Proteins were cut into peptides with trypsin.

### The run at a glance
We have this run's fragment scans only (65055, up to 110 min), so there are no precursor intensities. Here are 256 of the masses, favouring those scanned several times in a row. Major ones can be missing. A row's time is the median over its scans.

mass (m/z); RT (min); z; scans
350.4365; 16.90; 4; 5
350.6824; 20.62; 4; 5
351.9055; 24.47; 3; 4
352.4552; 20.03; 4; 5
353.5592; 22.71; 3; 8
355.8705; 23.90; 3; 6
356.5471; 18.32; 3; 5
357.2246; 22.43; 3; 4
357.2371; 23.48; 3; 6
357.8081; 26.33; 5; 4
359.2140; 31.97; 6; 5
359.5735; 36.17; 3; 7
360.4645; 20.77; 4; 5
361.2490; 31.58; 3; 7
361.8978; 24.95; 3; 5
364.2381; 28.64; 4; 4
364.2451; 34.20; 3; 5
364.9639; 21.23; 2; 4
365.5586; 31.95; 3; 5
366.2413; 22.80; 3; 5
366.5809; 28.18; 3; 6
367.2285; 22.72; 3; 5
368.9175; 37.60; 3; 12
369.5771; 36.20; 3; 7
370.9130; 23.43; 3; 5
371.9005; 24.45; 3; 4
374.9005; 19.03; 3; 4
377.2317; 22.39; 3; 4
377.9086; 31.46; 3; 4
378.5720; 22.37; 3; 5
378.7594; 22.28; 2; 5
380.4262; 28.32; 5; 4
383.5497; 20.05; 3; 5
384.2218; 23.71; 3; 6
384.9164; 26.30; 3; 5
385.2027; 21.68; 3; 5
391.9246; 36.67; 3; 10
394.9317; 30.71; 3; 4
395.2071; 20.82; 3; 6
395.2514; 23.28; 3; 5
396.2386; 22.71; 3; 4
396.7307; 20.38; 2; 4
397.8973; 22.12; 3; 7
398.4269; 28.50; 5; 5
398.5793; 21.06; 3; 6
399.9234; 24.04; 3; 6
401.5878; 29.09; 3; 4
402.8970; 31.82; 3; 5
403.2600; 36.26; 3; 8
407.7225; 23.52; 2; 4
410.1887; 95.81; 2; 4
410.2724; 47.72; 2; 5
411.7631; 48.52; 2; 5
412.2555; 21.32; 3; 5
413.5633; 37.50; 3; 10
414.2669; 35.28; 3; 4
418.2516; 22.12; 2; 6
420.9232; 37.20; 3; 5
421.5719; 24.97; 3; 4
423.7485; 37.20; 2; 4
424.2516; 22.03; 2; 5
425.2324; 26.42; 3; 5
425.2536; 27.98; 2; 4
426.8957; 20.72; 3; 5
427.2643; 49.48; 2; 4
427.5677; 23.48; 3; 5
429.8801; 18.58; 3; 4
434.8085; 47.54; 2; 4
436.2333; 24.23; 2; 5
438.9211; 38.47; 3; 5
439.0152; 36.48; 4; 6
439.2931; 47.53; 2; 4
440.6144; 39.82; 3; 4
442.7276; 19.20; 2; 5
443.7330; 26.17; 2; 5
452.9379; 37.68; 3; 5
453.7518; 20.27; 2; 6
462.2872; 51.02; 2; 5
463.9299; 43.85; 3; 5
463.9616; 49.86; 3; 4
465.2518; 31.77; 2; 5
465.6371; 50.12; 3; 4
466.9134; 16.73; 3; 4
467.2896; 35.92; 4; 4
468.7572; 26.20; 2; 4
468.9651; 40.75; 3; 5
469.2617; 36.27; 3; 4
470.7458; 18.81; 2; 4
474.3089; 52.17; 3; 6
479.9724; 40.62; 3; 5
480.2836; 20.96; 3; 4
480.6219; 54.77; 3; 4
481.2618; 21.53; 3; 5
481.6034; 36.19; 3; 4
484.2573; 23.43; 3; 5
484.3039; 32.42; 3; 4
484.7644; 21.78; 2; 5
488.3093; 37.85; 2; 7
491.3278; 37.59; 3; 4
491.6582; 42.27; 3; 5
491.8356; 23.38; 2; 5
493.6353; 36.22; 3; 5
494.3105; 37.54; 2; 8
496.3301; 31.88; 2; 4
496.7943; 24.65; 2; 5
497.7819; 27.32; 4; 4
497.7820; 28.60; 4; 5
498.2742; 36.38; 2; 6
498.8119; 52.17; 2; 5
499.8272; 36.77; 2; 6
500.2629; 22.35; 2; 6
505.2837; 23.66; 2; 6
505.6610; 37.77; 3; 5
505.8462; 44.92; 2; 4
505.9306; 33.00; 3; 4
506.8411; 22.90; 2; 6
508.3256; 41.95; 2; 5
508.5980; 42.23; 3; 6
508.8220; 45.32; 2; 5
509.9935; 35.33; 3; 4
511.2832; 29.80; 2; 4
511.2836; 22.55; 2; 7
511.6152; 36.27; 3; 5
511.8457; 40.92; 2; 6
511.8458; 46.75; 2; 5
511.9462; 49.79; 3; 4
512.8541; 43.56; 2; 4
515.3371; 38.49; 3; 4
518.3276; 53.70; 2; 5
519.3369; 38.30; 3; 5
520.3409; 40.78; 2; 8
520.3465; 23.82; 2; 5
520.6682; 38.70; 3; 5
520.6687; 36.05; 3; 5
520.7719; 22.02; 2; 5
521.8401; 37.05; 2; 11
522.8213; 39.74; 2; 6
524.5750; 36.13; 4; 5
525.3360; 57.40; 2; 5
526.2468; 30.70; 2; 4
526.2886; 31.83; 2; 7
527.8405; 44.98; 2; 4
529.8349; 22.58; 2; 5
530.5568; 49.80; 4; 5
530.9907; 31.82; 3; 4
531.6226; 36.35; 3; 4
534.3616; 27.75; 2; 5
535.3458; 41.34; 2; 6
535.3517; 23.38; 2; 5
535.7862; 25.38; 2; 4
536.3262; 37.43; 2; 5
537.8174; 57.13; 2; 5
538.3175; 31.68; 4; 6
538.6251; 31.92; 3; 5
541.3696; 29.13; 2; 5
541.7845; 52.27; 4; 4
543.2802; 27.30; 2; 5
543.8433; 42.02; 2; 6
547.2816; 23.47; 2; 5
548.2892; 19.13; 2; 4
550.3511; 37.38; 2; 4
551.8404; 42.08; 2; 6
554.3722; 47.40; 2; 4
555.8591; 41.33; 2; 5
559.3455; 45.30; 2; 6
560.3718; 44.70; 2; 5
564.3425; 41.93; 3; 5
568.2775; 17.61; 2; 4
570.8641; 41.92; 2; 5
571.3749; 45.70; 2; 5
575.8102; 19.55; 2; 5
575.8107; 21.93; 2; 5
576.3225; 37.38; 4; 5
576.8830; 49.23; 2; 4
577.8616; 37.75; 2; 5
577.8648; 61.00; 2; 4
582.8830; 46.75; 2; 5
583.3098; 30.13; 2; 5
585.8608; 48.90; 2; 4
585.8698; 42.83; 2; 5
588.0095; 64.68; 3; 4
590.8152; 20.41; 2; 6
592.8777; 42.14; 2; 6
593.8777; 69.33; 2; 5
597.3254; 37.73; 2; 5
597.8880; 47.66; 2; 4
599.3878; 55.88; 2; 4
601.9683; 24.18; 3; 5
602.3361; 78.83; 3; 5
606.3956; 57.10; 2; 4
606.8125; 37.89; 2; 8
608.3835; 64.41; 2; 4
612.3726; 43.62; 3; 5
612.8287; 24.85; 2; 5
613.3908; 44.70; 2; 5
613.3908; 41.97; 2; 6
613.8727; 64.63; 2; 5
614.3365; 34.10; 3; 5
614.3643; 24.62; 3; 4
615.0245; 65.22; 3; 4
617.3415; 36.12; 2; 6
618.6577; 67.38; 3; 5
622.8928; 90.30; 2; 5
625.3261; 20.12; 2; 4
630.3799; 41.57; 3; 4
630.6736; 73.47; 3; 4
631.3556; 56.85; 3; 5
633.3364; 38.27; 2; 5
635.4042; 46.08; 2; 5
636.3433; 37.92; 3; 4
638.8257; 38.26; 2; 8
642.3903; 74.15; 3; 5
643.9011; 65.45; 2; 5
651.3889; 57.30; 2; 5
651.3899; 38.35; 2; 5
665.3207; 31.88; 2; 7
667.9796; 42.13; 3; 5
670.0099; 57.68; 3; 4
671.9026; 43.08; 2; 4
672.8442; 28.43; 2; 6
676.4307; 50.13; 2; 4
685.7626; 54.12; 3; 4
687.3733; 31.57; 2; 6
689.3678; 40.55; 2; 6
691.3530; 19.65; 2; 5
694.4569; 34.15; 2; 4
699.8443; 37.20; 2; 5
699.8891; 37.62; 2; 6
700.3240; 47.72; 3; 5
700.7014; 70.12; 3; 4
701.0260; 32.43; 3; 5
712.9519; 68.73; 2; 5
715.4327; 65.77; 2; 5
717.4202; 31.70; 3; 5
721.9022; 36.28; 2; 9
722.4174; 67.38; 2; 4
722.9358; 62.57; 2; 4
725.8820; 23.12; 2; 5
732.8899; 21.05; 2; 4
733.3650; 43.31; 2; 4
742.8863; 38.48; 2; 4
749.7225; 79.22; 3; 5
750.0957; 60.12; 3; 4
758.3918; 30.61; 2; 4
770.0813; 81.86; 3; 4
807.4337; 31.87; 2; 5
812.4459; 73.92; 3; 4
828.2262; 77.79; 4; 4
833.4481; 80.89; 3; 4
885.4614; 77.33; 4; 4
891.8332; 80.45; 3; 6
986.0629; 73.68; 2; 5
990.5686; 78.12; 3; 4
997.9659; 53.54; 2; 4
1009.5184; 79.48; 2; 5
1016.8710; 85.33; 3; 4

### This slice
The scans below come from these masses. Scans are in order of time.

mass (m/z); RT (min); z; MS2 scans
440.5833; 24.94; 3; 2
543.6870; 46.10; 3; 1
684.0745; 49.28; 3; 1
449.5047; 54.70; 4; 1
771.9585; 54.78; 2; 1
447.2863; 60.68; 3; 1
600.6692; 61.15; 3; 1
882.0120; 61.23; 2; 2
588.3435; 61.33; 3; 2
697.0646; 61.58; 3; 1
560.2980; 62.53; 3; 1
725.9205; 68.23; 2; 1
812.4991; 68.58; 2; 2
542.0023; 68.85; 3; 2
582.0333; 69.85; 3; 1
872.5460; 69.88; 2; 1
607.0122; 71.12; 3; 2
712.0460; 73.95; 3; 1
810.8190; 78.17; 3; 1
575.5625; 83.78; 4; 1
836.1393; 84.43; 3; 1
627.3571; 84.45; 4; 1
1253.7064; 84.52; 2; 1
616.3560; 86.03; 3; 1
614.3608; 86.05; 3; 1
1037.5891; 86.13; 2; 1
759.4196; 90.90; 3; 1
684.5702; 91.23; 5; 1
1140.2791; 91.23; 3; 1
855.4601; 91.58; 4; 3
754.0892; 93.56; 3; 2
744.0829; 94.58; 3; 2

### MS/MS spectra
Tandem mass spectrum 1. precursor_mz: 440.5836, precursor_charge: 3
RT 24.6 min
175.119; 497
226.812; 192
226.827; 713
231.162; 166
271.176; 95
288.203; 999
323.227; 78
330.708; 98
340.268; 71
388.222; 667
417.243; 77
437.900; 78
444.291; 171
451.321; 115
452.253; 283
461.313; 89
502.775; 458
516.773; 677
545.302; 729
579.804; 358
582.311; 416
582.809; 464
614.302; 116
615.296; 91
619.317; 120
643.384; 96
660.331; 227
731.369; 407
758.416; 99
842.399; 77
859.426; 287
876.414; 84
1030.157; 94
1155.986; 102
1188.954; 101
Best hit: [+304.2071]-RQADQEIR
Certainty: 99%
Marked peaks: 175.12: y1, 231.16: b1^2+, 271.18: y2-17, 288.20: y2, 330.71: b3^2+, 388.22: b4^2+, 417.24: y3, 452.25: b5^2+, 461.31: b1, 516.77: b6^2+, 545.30: y4, 643.38: b3-17, 660.33: y5, 731.37: y6, 758.42: b4-17, 842.40: y7-17, 859.43: y7

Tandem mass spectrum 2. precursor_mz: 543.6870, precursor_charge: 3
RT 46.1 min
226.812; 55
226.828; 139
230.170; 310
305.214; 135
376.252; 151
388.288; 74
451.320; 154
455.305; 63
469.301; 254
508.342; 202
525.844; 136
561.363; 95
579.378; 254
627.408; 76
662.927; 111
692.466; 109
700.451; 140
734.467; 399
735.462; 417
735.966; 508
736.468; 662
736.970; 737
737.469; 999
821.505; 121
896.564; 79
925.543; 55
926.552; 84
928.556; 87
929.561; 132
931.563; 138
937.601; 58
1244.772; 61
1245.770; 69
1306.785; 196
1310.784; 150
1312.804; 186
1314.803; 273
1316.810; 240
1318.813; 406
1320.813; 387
Best hit: [+304.2071]-AK[+304.2071]EIAGK[+304.2071]
Certainty: 99%
Marked peaks: 305.21: cleaved tag, 376.25: b1, 451.32: y1, 469.30: b3^2+, 508.34: y2, 525.84: b4^2+, 561.36: b5^2+, 579.38: y3, 627.41: y6^2+, 692.47: y4, 821.51: y5, 937.60: b3

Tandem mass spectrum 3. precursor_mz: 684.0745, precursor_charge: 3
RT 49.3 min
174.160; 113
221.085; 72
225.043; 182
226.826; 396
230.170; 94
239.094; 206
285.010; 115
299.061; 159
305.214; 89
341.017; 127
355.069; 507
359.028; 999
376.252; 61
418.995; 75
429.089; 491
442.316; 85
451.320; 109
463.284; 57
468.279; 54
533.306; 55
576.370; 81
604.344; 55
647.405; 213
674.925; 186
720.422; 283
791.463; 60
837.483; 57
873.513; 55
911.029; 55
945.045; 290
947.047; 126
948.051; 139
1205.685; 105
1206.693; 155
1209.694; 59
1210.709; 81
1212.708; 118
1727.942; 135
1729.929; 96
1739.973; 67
Best hit: [+304.2071]-YQGLAQSDK[+304.2071]K[+304.2071]
Certainty: 90%
Marked peaks: 305.21: cleaved tag, 442.32: y2^2+, 451.32: y1, 468.28: b1, 791.46: b9-18^2+, 837.48: b5

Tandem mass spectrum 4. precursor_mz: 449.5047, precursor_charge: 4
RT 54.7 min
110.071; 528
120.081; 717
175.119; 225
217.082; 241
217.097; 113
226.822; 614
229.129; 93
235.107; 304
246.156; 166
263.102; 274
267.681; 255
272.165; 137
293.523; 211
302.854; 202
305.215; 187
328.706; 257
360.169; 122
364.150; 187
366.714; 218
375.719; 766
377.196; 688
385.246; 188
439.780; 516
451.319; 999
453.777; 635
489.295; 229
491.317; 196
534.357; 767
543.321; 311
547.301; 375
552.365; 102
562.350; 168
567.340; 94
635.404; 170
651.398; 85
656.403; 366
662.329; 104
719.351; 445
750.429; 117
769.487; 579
Best hit: [+304.2071]-THLLHAVGN[+0.9840]GIMAR
Certainty: 99%
Marked peaks: 110.07: immonium H, 175.12: y1, 229.13: y2-17, 246.16: y2, 272.17: b2^2+, 302.85: b5^3+, 305.22: cleaved tag, 328.71: b3^2+, 360.17: y3-17, 377.20: y3, 385.25: b4^2+, 453.78: b5^2+, 489.30: b6^2+, 543.32: b2, 547.30: y5, 567.34: b8^2+, 656.40: b3, 662.33: y6, 719.35: y7, 769.49: b4

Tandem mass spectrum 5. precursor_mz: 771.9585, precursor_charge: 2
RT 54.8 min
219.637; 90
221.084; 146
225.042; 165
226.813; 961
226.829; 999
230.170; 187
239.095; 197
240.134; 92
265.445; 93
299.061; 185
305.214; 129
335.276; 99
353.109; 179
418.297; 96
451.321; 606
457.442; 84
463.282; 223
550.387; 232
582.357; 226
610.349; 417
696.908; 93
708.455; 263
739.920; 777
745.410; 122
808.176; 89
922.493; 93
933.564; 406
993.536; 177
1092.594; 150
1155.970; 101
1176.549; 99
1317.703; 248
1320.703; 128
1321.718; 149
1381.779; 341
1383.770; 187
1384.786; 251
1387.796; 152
Best hit: [+304.2071]-GTFPQSAVK[+304.2071]
Certainty: 99%
Marked peaks: 305.21: cleaved tag, 451.32: y1, 463.28: b2, 550.39: y2, 582.36: a3, 610.35: b3, 708.46: y4, 922.49: b6, 933.56: y6, 993.54: b7, 1092.59: b8

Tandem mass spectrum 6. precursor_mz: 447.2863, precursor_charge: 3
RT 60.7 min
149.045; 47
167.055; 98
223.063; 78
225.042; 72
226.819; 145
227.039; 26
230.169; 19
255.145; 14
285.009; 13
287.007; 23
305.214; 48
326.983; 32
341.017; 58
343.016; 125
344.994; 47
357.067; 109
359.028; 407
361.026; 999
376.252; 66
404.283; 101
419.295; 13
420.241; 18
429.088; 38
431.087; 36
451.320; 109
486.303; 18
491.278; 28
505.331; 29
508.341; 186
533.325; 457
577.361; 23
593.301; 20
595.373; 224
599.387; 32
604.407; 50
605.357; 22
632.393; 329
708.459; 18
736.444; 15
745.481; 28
Best hit: [+304.2071]-VEVLSGK[+304.2071]
Certainty: 99%
Marked peaks: 305.21: cleaved tag, 404.28: b1, 451.32: y1, 505.33: a2, 508.34: y2, 533.33: b2, 577.36: y3-18, 595.37: y3, 632.39: b3, 708.46: y4, 745.48: b4

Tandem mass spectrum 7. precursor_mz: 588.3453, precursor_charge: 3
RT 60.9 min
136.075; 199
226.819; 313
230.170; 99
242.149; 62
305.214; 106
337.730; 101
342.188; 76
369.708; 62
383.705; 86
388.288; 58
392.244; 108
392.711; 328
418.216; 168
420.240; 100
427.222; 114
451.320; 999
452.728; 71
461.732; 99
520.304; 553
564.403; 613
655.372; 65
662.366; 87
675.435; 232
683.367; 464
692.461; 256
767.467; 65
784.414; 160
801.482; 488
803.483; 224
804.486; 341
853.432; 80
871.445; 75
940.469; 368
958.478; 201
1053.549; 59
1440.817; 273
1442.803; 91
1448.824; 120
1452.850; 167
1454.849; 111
Best hit: [+304.2071]-SQYTSSLQLK[+304.2071]
Certainty: 99%
Marked peaks: 136.08: immonium Y, 242.15: int. LQ, 305.21: cleaved tag, 392.24: b1, 451.32: y1, 520.30: b2, 564.40: y2, 655.37: a3, 675.44: y3-17, 683.37: b3, 692.46: y3, 784.41: b4, 853.43: b5-18, 871.45: b5, 940.47: b6-18, 958.48: b6, 1053.55: b7-18

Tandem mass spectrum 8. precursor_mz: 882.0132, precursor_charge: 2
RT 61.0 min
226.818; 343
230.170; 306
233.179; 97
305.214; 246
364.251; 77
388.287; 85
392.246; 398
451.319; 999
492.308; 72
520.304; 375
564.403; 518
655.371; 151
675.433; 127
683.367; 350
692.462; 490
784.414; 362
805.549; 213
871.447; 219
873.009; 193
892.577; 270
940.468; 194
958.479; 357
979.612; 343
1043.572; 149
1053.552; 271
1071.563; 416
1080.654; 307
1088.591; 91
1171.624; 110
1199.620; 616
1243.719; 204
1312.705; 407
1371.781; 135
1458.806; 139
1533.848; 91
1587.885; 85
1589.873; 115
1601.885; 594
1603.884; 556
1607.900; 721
The same neutral mass as scan 7, in a different charge state and at about the same time. Shared peaks include scan 7's b2, b3, b4, b5, b6, y1, y2 and y3.
Best hit: [+304.2071]-SQYTSSLQLK[+304.2071]
Certainty: 99%
Marked peaks: 305.21: cleaved tag, 364.25: a1, 392.25: b1, 451.32: y1, 492.31: a2, 520.30: b2, 564.40: y2, 655.37: a3, 675.43: y3-17, 683.37: b3, 692.46: y3, 784.41: b4, 805.55: y4, 871.45: b5, 873.01: p-18^2+, 892.58: y5, 940.47: b6-18, 958.48: b6, 979.61: y6, 1043.57: a7, 1053.55: b7-18, 1071.56: b7, 1080.65: y7, 1171.62: a8, 1199.62: b8, 1243.72: y8, 1312.71: b9, 1371.78: y9

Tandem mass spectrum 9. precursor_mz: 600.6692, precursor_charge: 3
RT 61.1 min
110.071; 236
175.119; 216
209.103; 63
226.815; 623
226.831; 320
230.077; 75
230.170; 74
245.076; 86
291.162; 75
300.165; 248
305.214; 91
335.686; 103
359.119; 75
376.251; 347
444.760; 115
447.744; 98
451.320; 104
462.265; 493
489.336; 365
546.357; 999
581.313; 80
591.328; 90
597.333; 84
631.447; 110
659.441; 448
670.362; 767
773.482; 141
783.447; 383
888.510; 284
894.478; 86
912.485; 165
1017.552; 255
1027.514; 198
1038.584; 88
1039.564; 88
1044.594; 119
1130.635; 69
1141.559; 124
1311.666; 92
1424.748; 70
Best hit: [+304.2071]-ALGLNDELAHSSIR
Certainty: 99%
Marked peaks: 110.07: immonium H, 175.12: y1, 209.10: int. AH, 230.08: int. ND, 245.08: int. DE, 291.16: y5-18^2+, 300.17: y5^2+, 305.21: cleaved tag, 335.69: y6^2+, 359.12: int. NDE, 376.25: b1, 447.74: y8-18^2+, 462.27: y4, 489.34: b2, 546.36: b3, 581.31: y5-18, 631.45: a4, 659.44: b4, 670.36: y6, 773.48: b5, 783.45: y7, 888.51: b6, 894.48: y8-18, 912.49: y8, 1017.55: b7, 1027.51: y9, 1130.64: b8, 1141.56: y10, 1311.67: y12, 1424.75: y13

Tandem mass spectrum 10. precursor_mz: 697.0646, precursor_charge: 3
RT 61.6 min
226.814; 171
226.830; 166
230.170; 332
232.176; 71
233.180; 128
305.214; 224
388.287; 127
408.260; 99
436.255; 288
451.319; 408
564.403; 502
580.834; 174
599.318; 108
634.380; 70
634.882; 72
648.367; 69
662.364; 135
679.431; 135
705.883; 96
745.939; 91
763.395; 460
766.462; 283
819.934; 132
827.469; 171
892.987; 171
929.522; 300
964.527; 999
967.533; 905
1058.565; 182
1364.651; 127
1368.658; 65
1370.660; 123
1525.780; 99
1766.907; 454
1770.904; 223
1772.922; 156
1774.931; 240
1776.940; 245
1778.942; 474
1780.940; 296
Best hit: [+304.2071]-MYK[+304.2071]EYSDLK[+304.2071]
Certainty: 99%
Marked peaks: 305.21: cleaved tag, 408.26: a1, 436.26: b1, 451.32: y1, 564.40: y2, 580.83: b4^2+, 599.32: b2, 662.36: b5^2+, 679.43: y3, 705.88: b6^2+, 745.94: y7^2+, 763.40: b7^2+, 766.46: y4, 819.93: b8^2+, 827.47: y8^2+, 929.52: y5, 1058.57: y6, 1525.78: b7

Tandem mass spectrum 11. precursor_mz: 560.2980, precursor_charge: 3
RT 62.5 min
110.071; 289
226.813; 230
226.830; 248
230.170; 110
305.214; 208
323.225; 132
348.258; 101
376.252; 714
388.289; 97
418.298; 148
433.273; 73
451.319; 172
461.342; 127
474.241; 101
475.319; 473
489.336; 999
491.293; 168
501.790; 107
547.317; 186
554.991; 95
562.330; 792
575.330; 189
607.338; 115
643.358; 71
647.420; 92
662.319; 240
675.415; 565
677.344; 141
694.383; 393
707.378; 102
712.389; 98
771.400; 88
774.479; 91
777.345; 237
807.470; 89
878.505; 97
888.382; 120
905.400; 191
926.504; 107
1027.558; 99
Best hit: [+304.2071]-WAIVQDTSANNR
Certainty: 99%
Marked peaks: 305.21: cleaved tag, 474.24: y4, 491.29: b1, 562.33: b2, 647.42: a3, 662.32: y6, 675.42: b3, 774.48: b4, 777.35: y7, 888.38: y8-17, 905.40: y8

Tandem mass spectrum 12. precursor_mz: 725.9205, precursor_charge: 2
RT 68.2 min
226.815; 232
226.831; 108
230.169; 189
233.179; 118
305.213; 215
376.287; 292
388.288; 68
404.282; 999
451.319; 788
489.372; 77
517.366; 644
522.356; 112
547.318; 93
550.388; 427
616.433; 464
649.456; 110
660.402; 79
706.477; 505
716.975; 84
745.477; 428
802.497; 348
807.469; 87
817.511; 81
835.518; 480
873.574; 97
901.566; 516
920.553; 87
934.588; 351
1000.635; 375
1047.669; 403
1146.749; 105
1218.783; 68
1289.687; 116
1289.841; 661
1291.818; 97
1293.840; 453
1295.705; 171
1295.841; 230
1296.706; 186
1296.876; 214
Best hit: [+304.2071]-NQIFLINER
Certainty: 90%
Marked peaks: 305.21: cleaved tag, 547.32: b2, 660.40: b3, 807.47: b4, 920.55: b5
Probable second peptide in the scan: [+304.2071]-VIVEGVVK[+304.2071], charge 2, m/z 725.98; its peaks: 451.32: y1, 517.37: b2, 550.39: y2, 616.43: b3, 649.46: y3, 706.48: y4, 745.48: b4, 802.50: b5, 835.52: y5, 901.57: b6, 934.59: y6, 1000.64: b7, 1047.67: y7

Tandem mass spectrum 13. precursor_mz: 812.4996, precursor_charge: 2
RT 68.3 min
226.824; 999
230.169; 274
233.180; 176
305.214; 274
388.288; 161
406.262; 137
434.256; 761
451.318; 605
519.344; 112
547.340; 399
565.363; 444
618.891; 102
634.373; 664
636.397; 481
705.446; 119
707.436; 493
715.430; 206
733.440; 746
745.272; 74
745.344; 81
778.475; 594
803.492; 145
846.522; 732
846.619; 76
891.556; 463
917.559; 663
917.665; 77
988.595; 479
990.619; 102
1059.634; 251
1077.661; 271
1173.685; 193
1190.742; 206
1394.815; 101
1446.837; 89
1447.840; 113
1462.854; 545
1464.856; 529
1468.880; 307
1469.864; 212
Best hit: [+304.2071]-EISVLAAANK[+304.2071]
Certainty: 99%
Marked peaks: 305.21: cleaved tag, 406.26: a1, 434.26: b1, 451.32: y1, 519.34: a2, 547.34: b2, 565.36: y2, 634.37: b3, 636.40: y3, 705.45: a4, 707.44: y4, 715.43: b4-18, 733.44: b4, 778.48: y5, 803.49: p-18^2+, 846.52: b5, 891.56: y6, 917.56: b6, 988.60: b7, 990.62: y7, 1059.63: b8, 1077.66: y8, 1173.69: b9, 1190.74: y9

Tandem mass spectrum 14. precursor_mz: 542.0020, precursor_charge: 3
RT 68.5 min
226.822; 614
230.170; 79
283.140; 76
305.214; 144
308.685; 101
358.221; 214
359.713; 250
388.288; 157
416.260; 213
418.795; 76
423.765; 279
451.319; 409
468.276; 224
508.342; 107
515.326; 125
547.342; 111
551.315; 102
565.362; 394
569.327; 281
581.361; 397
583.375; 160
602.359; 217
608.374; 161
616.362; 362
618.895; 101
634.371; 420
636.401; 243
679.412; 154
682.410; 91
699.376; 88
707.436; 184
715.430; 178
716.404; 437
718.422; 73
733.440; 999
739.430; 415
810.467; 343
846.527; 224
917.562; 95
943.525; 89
The same neutral mass as scan 13, at another charge and at about the same time. Recurring here: scan 13's b3, b4, b5, b6, y1, y2, y3 and y4.
Best hit: [+304.2071]-EISVLAAANK[+304.2071]
Certainty: 99%
Marked peaks: 305.21: cleaved tag, 451.32: y1, 547.34: b2, 565.36: y2, 616.36: b3-18, 634.37: b3, 636.40: y3, 707.44: y4, 715.43: b4-18, 733.44: b4, 846.53: b5, 917.56: b6
Probable second peptide in the scan: [+304.2071]-YTLGAVNSVIQR, charge 3, m/z 542.32; its peaks: 416.26: y3, 515.33: y4, 569.33: b2, 602.36: y5, 682.41: b3, 716.40: y6, 739.43: b4, 810.47: b5, 943.53: y9

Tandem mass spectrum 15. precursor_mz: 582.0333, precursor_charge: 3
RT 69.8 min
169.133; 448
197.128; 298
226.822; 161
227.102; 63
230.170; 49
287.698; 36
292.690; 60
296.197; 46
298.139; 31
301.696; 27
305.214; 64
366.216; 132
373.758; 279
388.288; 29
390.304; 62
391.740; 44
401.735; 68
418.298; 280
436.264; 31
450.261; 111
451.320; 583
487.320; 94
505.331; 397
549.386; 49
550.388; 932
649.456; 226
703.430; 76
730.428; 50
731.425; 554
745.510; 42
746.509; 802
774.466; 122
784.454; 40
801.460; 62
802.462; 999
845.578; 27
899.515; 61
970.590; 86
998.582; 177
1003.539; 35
Best hit: [+304.2071]-ISPEAPVPVVK[+304.2071]
Certainty: 99%
Marked peaks: 169.13: int. PV-28, 197.13: int. PV, 227.10: int. PE, 296.20: int. VPV, 298.14: int. PEA, 305.21: cleaved tag, 373.76: y4^2+, 390.30: a1, 418.30: b1, 451.32: y1, 487.32: b2-18, 505.33: b2, 550.39: y2, 649.46: y3, 703.43: a4, 731.43: b4, 746.51: y4, 774.47: a5, 784.45: b5-18, 802.46: b5, 845.58: y5, 899.52: b6, 970.59: a7, 998.58: b7

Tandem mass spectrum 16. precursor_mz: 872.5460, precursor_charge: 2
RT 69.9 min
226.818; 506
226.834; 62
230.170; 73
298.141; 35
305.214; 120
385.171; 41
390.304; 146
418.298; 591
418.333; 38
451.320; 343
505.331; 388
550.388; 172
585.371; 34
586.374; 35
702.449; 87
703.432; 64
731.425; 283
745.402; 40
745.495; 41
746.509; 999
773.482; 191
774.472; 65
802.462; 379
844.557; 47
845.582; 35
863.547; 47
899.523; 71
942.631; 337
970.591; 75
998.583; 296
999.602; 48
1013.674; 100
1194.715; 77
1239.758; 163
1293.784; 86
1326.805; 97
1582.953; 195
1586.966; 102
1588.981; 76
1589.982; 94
The same neutral mass as scan 15, in a different charge state and at about the same time. The peaks in common include that scan's b4, b5, b6, b7, y1, y2, y4 and y5.
Best hit: [+304.2071]-ISPEAPVPVVK[+304.2071]
Certainty: 99%
Marked peaks: 298.14: int. PEA, 305.21: cleaved tag, 385.17: int. SPEA, 390.30: a1, 418.30: b1, 451.32: y1, 505.33: b2, 550.39: y2, 703.43: a4, 731.43: b4, 746.51: y4, 774.47: a5, 802.46: b5, 845.58: y5, 863.55: p-18^2+, 899.52: b6, 942.63: y6, 970.59: a7, 998.58: b7, 1013.67: y7, 1194.72: b9, 1239.76: y9, 1293.78: b10, 1326.81: y10

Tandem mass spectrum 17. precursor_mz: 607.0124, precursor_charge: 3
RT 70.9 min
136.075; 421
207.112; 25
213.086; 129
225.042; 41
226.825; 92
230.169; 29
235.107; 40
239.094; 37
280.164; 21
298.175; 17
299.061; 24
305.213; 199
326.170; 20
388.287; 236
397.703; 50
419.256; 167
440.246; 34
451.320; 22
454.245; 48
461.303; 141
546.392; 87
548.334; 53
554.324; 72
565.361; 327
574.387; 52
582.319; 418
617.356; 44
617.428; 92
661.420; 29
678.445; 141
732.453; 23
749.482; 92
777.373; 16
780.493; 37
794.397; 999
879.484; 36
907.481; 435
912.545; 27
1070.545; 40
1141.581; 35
Best hit: [+304.2071]-NYPDIYALK[+304.2071]N
Certainty: 99%
Marked peaks: 136.08: immonium Y, 207.11: int. YA-28, 213.09: int. PD, 235.11: int. YA, 305.21: cleaved tag, 326.17: int. PDI, 419.26: b1, 546.39: int. LK[+304.2071], 548.33: y2-17, 554.32: a2, 565.36: y2, 582.32: b2, 617.43: int. ALK[+304.2071], 661.42: y3-17, 678.45: y3, 732.45: y4-17, 749.48: y4, 777.37: b4-17, 780.49: int. YALK[+304.2071], 794.40: b4, 879.48: a5, 907.48: b5, 912.55: y5, 1070.55: b6, 1141.58: b7

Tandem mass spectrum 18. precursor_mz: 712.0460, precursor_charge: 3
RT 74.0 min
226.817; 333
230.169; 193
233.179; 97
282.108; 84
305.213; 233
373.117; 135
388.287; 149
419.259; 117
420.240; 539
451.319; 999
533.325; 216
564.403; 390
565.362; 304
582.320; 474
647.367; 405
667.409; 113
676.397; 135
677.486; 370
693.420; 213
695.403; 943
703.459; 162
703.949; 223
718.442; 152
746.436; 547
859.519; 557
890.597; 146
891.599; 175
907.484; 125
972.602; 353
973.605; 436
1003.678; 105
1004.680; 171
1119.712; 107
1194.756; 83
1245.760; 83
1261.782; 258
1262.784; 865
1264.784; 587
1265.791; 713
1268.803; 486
Best hit: [+304.2071]-NYLPDC[+57.0215]FNIQNK[+304.2071]
Certainty: 99%
Marked peaks: 305.21: cleaved tag, 373.12: int. PDC[+57.0215], 419.26: b1, 451.32: y1, 565.36: y2, 582.32: b2, 667.41: a3, 676.40: y3-17, 693.42: y3, 695.40: b3, 907.48: b5

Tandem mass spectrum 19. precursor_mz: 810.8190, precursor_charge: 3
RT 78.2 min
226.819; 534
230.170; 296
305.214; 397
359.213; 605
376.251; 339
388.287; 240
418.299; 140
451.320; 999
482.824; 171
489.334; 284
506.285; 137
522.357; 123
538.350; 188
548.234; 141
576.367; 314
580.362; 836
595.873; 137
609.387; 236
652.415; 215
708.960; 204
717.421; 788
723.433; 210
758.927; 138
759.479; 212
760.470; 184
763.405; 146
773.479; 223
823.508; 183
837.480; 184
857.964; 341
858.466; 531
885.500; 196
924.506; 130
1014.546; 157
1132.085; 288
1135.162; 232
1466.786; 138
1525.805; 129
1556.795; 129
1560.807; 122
Best hit: [+304.2071]-LGGK[+304.2071]PELLEFEASK[+304.2071]
Certainty: 99%
Marked peaks: 305.21: cleaved tag, 418.30: b1, 451.32: y1, 482.82: b4^2+, 538.35: y2, 595.87: b6^2+, 609.39: y3, 652.42: b7^2+, 708.96: b8^2+, 773.48: b9^2+, 885.50: y5, 1014.55: y6
Probable second peptide in the scan: [+304.2071]-ALSFNSQDK[+304.2071]DPTSFDFLHEK[+304.2071], charge 4, m/z 810.43; its peaks: 489.33: b2, 576.37: b3, 580.36: y2, 717.42: y3, 723.43: b4, 837.48: b5, 924.51: b6

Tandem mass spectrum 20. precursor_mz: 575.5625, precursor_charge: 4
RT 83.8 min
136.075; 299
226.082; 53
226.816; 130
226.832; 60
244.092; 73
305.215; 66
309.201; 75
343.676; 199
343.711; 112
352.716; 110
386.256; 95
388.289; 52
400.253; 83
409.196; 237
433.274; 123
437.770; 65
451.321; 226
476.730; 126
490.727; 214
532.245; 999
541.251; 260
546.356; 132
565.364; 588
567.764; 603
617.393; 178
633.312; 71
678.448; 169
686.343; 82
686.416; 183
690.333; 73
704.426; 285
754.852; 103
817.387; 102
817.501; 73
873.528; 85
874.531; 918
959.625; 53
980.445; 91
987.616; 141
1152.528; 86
Best hit: [+304.2071]-HEDMYTAINELINK[+304.2071]
Certainty: 99%
Marked peaks: 136.08: immonium Y, 226.08: int. NE-18, 244.09: int. NE, 305.22: cleaved tag, 343.68: b3^2+, 409.20: b4^2+, 451.32: y1, 490.73: b5^2+, 532.25: b6-18^2+, 541.25: b6^2+, 565.36: y2, 567.76: b7-18^2+, 633.31: b8^2+, 678.45: y3, 686.34: b3, 690.33: b9^2+, 754.85: b10^2+, 817.39: b4, 980.45: b5, 1152.53: b7

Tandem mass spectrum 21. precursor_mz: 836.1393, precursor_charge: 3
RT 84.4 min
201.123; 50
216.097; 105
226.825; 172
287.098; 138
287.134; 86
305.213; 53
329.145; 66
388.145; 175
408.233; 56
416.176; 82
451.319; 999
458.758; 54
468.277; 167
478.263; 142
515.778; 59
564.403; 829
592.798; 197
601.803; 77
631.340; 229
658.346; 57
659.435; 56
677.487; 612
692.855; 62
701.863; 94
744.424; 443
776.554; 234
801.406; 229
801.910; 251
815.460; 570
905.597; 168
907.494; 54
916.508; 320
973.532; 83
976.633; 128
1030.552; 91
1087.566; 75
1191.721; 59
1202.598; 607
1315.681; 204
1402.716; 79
Best hit: [+304.2071]-YYLATGGGDISQAEVLLK[+304.2071]
Certainty: 99%
Marked peaks: 201.12: int. IS, 216.10: int. SQ, 287.10: int. GGGD, 287.13: int. SQA, 305.21: cleaved tag, 329.15: int. QAE, 416.18: int. SQAE, 451.32: y1, 468.28: b1, 564.40: y2, 631.34: b2, 677.49: y3, 744.42: b3, 776.55: y4, 815.46: b4, 905.60: y5, 916.51: b5, 973.53: b6, 976.63: y6, 1030.55: b7, 1087.57: b8, 1191.72: y8, 1202.60: b9, 1315.68: b10, 1402.72: b11

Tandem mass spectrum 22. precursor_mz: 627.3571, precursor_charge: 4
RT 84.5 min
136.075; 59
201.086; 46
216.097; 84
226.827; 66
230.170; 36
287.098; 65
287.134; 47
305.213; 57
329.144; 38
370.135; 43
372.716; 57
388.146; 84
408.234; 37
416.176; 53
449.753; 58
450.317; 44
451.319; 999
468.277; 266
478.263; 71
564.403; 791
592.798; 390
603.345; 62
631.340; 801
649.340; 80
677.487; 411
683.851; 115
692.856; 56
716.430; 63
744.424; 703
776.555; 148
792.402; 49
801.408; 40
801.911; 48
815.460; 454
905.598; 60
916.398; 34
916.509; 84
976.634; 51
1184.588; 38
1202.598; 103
Same neutral mass as scan 21, in a different charge state and at about the same time. Shared peaks include scan 21's b5, b9, y1, y2, y3, y4, y5 and y6.
Best hit: [+304.2071]-YYLATGGGDISQAEVLLK[+304.2071]
Certainty: 99%
Marked peaks: 136.08: immonium Y, 201.09: int. AE, 216.10: int. SQ, 287.10: int. GGGD, 287.13: int. SQA, 305.21: cleaved tag, 329.14: int. QAE, 416.18: int. SQAE, 451.32: y1, 468.28: b1, 564.40: y2, 603.35: a2, 631.34: b2, 677.49: y3, 716.43: a3, 744.42: b3, 776.56: y4, 815.46: b4, 905.60: y5, 916.51: b5, 976.63: y6, 1184.59: b9-18, 1202.60: b9

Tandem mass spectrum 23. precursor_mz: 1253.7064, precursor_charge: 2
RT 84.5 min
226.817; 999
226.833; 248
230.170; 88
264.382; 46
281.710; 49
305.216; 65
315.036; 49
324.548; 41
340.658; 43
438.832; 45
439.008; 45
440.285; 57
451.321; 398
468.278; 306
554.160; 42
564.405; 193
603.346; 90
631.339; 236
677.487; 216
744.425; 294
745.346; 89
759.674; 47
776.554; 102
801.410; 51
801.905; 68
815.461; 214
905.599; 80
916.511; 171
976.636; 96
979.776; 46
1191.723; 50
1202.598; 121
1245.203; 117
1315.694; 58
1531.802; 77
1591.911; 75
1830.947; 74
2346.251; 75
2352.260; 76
The same neutral mass as scan 22, in a different charge state and at about the same time. The peaks in common include scan 22's b5, b9, y1, y2, y3, y4, y5 and y6.
Best hit: [+304.2071]-YYLATGGGDISQAEVLLK[+304.2071]
Certainty: 99%
Marked peaks: 305.22: cleaved tag, 440.29: a1, 451.32: y1, 468.28: b1, 564.41: y2, 603.35: a2, 631.34: b2, 677.49: y3, 744.43: b3, 776.55: y4, 815.46: b4, 905.60: y5, 916.51: b5, 976.64: y6, 1191.72: y8, 1202.60: b9, 1245.20: p-17^2+, 1315.69: b10

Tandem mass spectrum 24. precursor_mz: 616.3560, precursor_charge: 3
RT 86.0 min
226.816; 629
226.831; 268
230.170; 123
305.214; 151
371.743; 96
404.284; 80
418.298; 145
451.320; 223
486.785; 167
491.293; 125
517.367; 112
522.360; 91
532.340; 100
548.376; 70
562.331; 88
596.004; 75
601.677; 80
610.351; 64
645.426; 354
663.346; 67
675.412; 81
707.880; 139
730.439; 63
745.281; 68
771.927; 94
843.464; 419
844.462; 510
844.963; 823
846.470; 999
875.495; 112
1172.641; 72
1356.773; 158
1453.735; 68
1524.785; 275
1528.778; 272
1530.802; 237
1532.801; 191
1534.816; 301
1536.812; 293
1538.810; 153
Best hit: [+304.2071]-WALAEVVETAK[+304.2071] with a sodium ion in place of a proton (+21.982 Da); the site is not settled
Certainty: 40%
Marked peaks: 305.21: cleaved tag, 451.32: y1, 486.79: y6^2+, 491.29: b1, 522.36: y2, 562.33: b2, 610.35: p-18^3+, 675.41: b3, 875.50: b5, 1172.64: y8, 1356.77: y10

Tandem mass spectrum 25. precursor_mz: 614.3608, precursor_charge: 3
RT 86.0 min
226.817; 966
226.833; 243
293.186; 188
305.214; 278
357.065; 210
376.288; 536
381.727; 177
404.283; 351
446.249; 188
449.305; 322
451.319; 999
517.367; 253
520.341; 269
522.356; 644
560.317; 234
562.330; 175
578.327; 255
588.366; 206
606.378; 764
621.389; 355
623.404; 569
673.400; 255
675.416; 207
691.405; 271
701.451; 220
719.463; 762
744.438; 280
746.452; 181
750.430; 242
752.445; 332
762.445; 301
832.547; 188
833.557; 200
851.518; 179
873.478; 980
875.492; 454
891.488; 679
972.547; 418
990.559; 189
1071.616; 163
Best hit: [+304.2071]-W[+15.9949]ALAEVVETAK[+304.2071]
Certainty: 70%
Marked peaks: 305.21: cleaved tag, 451.32: y1, 522.36: y2, 560.32: b2-18, 578.33: b2, 606.38: y3-17, 623.40: y3, 673.40: b3-18, 691.41: b3, 744.44: b4-18, 752.45: y4, 762.45: b4, 851.52: y5, 873.48: b5-18, 891.49: b5, 972.55: b6-18, 990.56: b6, 1071.62: b7-18

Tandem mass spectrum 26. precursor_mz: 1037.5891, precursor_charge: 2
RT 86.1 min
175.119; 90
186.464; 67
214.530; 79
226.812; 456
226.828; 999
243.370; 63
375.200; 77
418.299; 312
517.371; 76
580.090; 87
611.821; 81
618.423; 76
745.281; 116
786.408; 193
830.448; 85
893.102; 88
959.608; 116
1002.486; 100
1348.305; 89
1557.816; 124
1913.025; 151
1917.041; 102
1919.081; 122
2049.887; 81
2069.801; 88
Best hit: [+304.2071]-LVTLEVLSEPGASAIDR
Certainty: 90%
Marked peaks: 175.12: y1, 418.30: b1, 517.37: b2, 618.42: b3, 786.41: y8, 959.61: b6, 1002.49: y10, 1557.82: y15

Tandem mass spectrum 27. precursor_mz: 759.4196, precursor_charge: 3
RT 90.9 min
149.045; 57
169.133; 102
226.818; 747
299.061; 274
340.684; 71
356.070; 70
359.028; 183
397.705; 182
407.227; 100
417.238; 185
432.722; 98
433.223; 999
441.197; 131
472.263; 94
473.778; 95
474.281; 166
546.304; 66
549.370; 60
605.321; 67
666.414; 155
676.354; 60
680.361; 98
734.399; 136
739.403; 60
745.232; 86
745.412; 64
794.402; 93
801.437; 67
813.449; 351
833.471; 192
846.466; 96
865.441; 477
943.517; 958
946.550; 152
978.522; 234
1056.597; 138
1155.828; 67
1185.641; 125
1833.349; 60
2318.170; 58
Best hit: [+304.2071]-M[+15.9949]VENALLEIPTGLIEASR
Certainty: 99%
Marked peaks: 472.26: y9^2+, 680.36: b3, 745.41: y7, 794.40: b4, 801.44: b5-64, 846.47: y8, 865.44: b5, 943.52: y9, 978.52: b6, 1056.60: y10, 1185.64: y11

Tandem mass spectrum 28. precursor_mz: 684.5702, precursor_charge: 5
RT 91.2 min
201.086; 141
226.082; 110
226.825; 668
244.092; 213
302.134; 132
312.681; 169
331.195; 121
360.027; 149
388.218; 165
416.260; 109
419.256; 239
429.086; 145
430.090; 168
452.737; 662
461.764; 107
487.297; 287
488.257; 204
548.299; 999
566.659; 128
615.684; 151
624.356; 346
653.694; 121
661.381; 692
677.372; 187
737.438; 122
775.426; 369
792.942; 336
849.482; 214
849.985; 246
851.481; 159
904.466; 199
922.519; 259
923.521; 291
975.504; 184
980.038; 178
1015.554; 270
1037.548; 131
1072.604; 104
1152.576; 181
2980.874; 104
Best hit: [+304.2071]-NELNEAAETLANFLK[+304.2071]DDANIHAIQR
Certainty: 99%
Marked peaks: 201.09: int. EA, 226.08: int. NE-18, 244.09: int. NE, 302.13: int. AET, 312.68: y5^2+, 416.26: y3, 419.26: b1, 461.76: y8^2+, 487.30: y4, 548.30: b2, 566.66: y12^3+, 615.68: y13^3+, 624.36: y5, 653.69: y14^3+, 661.38: b3, 677.37: y15^3+, 737.44: y6, 775.43: b4, 792.94: y11^2+, 849.48: y12^2+, 849.99: y12^2+ 13C, 851.48: y7, 904.47: b5, 922.52: y8, 923.52: y8 13C, 975.50: b6, 980.04: y14^2+, 1015.55: y15^2+, 1037.55: y9, 1152.58: y10

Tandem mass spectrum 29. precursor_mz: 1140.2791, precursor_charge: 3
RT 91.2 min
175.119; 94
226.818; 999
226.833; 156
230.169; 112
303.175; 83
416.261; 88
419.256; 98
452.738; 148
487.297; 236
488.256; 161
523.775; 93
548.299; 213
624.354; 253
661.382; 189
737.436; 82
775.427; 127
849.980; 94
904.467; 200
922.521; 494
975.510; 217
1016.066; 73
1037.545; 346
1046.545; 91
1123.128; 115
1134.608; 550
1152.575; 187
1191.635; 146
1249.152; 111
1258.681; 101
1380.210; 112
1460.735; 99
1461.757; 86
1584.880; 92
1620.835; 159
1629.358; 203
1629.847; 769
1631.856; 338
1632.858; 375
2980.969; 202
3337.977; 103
Same neutral mass as scan 28, at another charge and at about the same time. Recurring here: scan 28's b6, y3, y4, y5, y6, y8, y9 and y10.
Best hit: [+304.2071]-NELNEAAETLANFLK[+304.2071]DDANIHAIQR
Certainty: 99%
Marked peaks: 175.12: y1, 303.18: y2, 416.26: y3, 419.26: b1, 487.30: y4, 548.30: b2, 624.35: y5, 661.38: b3, 737.44: y6, 775.43: b4, 904.47: b5, 922.52: y8, 975.51: b6, 1037.55: y9, 1046.55: b7, 1134.61: p-17^3+, 1152.58: y10, 1191.64: b16^2+, 1249.15: b17^2+, 1460.74: b11, 1584.88: y11

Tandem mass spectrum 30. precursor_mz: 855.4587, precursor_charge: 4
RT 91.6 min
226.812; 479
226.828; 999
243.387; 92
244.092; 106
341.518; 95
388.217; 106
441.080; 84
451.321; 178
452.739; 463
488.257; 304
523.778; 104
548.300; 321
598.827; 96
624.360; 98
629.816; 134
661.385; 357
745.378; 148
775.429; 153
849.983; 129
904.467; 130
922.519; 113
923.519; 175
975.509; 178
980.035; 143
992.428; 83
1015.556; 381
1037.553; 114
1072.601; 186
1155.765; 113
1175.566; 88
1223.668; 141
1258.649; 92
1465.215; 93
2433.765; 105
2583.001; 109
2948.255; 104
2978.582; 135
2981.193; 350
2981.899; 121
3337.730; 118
The same neutral mass as scan 28, in a different charge state and at about the same time. Recurring here: scan 28's b4, b5, b6, y5, y8, y9, y14^2+ and y15^2+.
Best hit: [+304.2071]-NELNEAAETLANFLK[+304.2071]DDANIHAIQR
Certainty: 90%
Marked peaks: 548.30: b2, 624.36: y5, 661.39: b3, 775.43: b4, 904.47: b5, 922.52: y8, 975.51: b6, 980.04: y14^2+, 1015.56: y15^2+, 1037.55: y9, 1175.57: b8

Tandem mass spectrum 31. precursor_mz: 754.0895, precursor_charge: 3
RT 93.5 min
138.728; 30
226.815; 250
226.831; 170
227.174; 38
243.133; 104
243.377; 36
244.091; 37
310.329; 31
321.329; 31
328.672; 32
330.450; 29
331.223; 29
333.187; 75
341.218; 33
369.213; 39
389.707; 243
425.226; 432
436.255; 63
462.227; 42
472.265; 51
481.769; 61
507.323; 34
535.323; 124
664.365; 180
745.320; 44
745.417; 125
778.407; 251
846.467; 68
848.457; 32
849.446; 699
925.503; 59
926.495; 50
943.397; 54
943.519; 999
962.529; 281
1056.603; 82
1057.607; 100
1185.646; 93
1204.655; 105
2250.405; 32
Relative to scan 27, this peptide measures about 15.99 Da lighter. Recurring here: that scan's y7, y8, y9, y9^2+, y10 and y11. Shifted by that mass: that scan's b3 to 664.37, b4 to 778.41, b5 to 849.45, b6 to 962.53.
Best hit: [+304.2071]-MVENALLEIPTGLIEASR
Certainty: 99%
Marked peaks: 227.17: int. LL, 243.13: int. LE, 244.09: int. EN, 333.19: y3, 369.21: int. IPTG, 436.26: b1, 462.23: y4, 472.27: y9^2+, 507.32: a2, 535.32: b2, 664.37: b3, 745.42: y7, 778.41: b4, 846.47: y8, 849.45: b5, 925.50: y9-18, 926.50: y9-17, 943.52: y9, 962.53: b6, 1056.60: y10, 1057.61: b7-18, 1185.65: y11, 1204.66: b8

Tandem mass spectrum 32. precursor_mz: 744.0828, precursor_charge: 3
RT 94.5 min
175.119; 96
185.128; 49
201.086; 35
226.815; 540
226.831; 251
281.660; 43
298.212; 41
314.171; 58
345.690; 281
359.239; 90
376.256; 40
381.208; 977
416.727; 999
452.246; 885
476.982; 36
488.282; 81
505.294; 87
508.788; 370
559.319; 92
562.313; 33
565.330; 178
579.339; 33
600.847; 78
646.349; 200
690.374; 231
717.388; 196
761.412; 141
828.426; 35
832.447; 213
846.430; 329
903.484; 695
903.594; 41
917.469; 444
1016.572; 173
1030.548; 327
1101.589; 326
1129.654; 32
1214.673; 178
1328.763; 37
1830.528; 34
Best hit: [+304.2071]-AEGQAAAILAIAEASAEALR
Certainty: 99%
Marked peaks: 175.12: y1, 185.13: int. AI, 201.09: int. AE, 298.21: int. AIL, 314.17: int. IAE, 359.24: y3, 488.28: y4, 505.29: b2, 559.32: y5, 562.31: b3, 646.35: y6, 690.37: b4, 717.39: y7, 761.41: b5, 828.43: y8-18, 832.45: b6, 846.43: y8, 903.48: b7, 917.47: y9, 1016.57: b8, 1030.55: y10, 1101.59: y11, 1129.65: b9, 1214.67: y12

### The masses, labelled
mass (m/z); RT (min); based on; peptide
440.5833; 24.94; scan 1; [+304.2071]-RQADQEIR
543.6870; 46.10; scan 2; [+304.2071]-AK[+304.2071]EIAGK[+304.2071]
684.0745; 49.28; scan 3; [+304.2071]-YQGLAQSDK[+304.2071]K[+304.2071]
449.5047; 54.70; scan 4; [+304.2071]-THLLHAVGN[+0.9840]GIMAR
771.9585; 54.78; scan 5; [+304.2071]-GTFPQSAVK[+304.2071]
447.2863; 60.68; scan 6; [+304.2071]-VEVLSGK[+304.2071]
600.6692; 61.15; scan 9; [+304.2071]-ALGLNDELAHSSIR
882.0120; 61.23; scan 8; [+304.2071]-SQYTSSLQLK[+304.2071]
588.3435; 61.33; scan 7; [+304.2071]-SQYTSSLQLK[+304.2071]
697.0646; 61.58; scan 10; [+304.2071]-MYK[+304.2071]EYSDLK[+304.2071]
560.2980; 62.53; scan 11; [+304.2071]-WAIVQDTSANNR
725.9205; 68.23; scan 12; [+304.2071]-NQIFLINER
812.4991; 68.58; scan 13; [+304.2071]-EISVLAAANK[+304.2071]
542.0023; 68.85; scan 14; [+304.2071]-EISVLAAANK[+304.2071]
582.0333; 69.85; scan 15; [+304.2071]-ISPEAPVPVVK[+304.2071]
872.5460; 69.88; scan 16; [+304.2071]-ISPEAPVPVVK[+304.2071]
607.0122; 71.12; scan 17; [+304.2071]-NYPDIYALK[+304.2071]N
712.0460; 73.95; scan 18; [+304.2071]-NYLPDC[+57.0215]FNIQNK[+304.2071]
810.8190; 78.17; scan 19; [+304.2071]-LGGK[+304.2071]PELLEFEASK[+304.2071]
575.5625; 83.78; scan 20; [+304.2071]-HEDMYTAINELINK[+304.2071]
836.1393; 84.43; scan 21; [+304.2071]-YYLATGGGDISQAEVLLK[+304.2071]
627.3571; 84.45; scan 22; [+304.2071]-YYLATGGGDISQAEVLLK[+304.2071]
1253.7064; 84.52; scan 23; [+304.2071]-YYLATGGGDISQAEVLLK[+304.2071]
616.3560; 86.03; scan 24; [+304.2071]-WALAEVVETAK[+304.2071] and a sodium ion in place of a proton (+21.982 Da), position not fixed by the fragments (only a guess)
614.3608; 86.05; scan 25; [+304.2071]-W[+15.9949]ALAEVVETAK[+304.2071] (uncertain)
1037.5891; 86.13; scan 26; [+304.2071]-LVTLEVLSEPGASAIDR
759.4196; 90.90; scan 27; [+304.2071]-M[+15.9949]VENALLEIPTGLIEASR
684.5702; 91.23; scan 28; [+304.2071]-NELNEAAETLANFLK[+304.2071]DDANIHAIQR
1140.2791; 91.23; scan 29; [+304.2071]-NELNEAAETLANFLK[+304.2071]DDANIHAIQR
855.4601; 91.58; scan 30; [+304.2071]-NELNEAAETLANFLK[+304.2071]DDANIHAIQR
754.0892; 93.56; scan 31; [+304.2071]-MVENALLEIPTGLIEASR
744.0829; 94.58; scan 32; [+304.2071]-AEGQAAAILAIAEASAEALR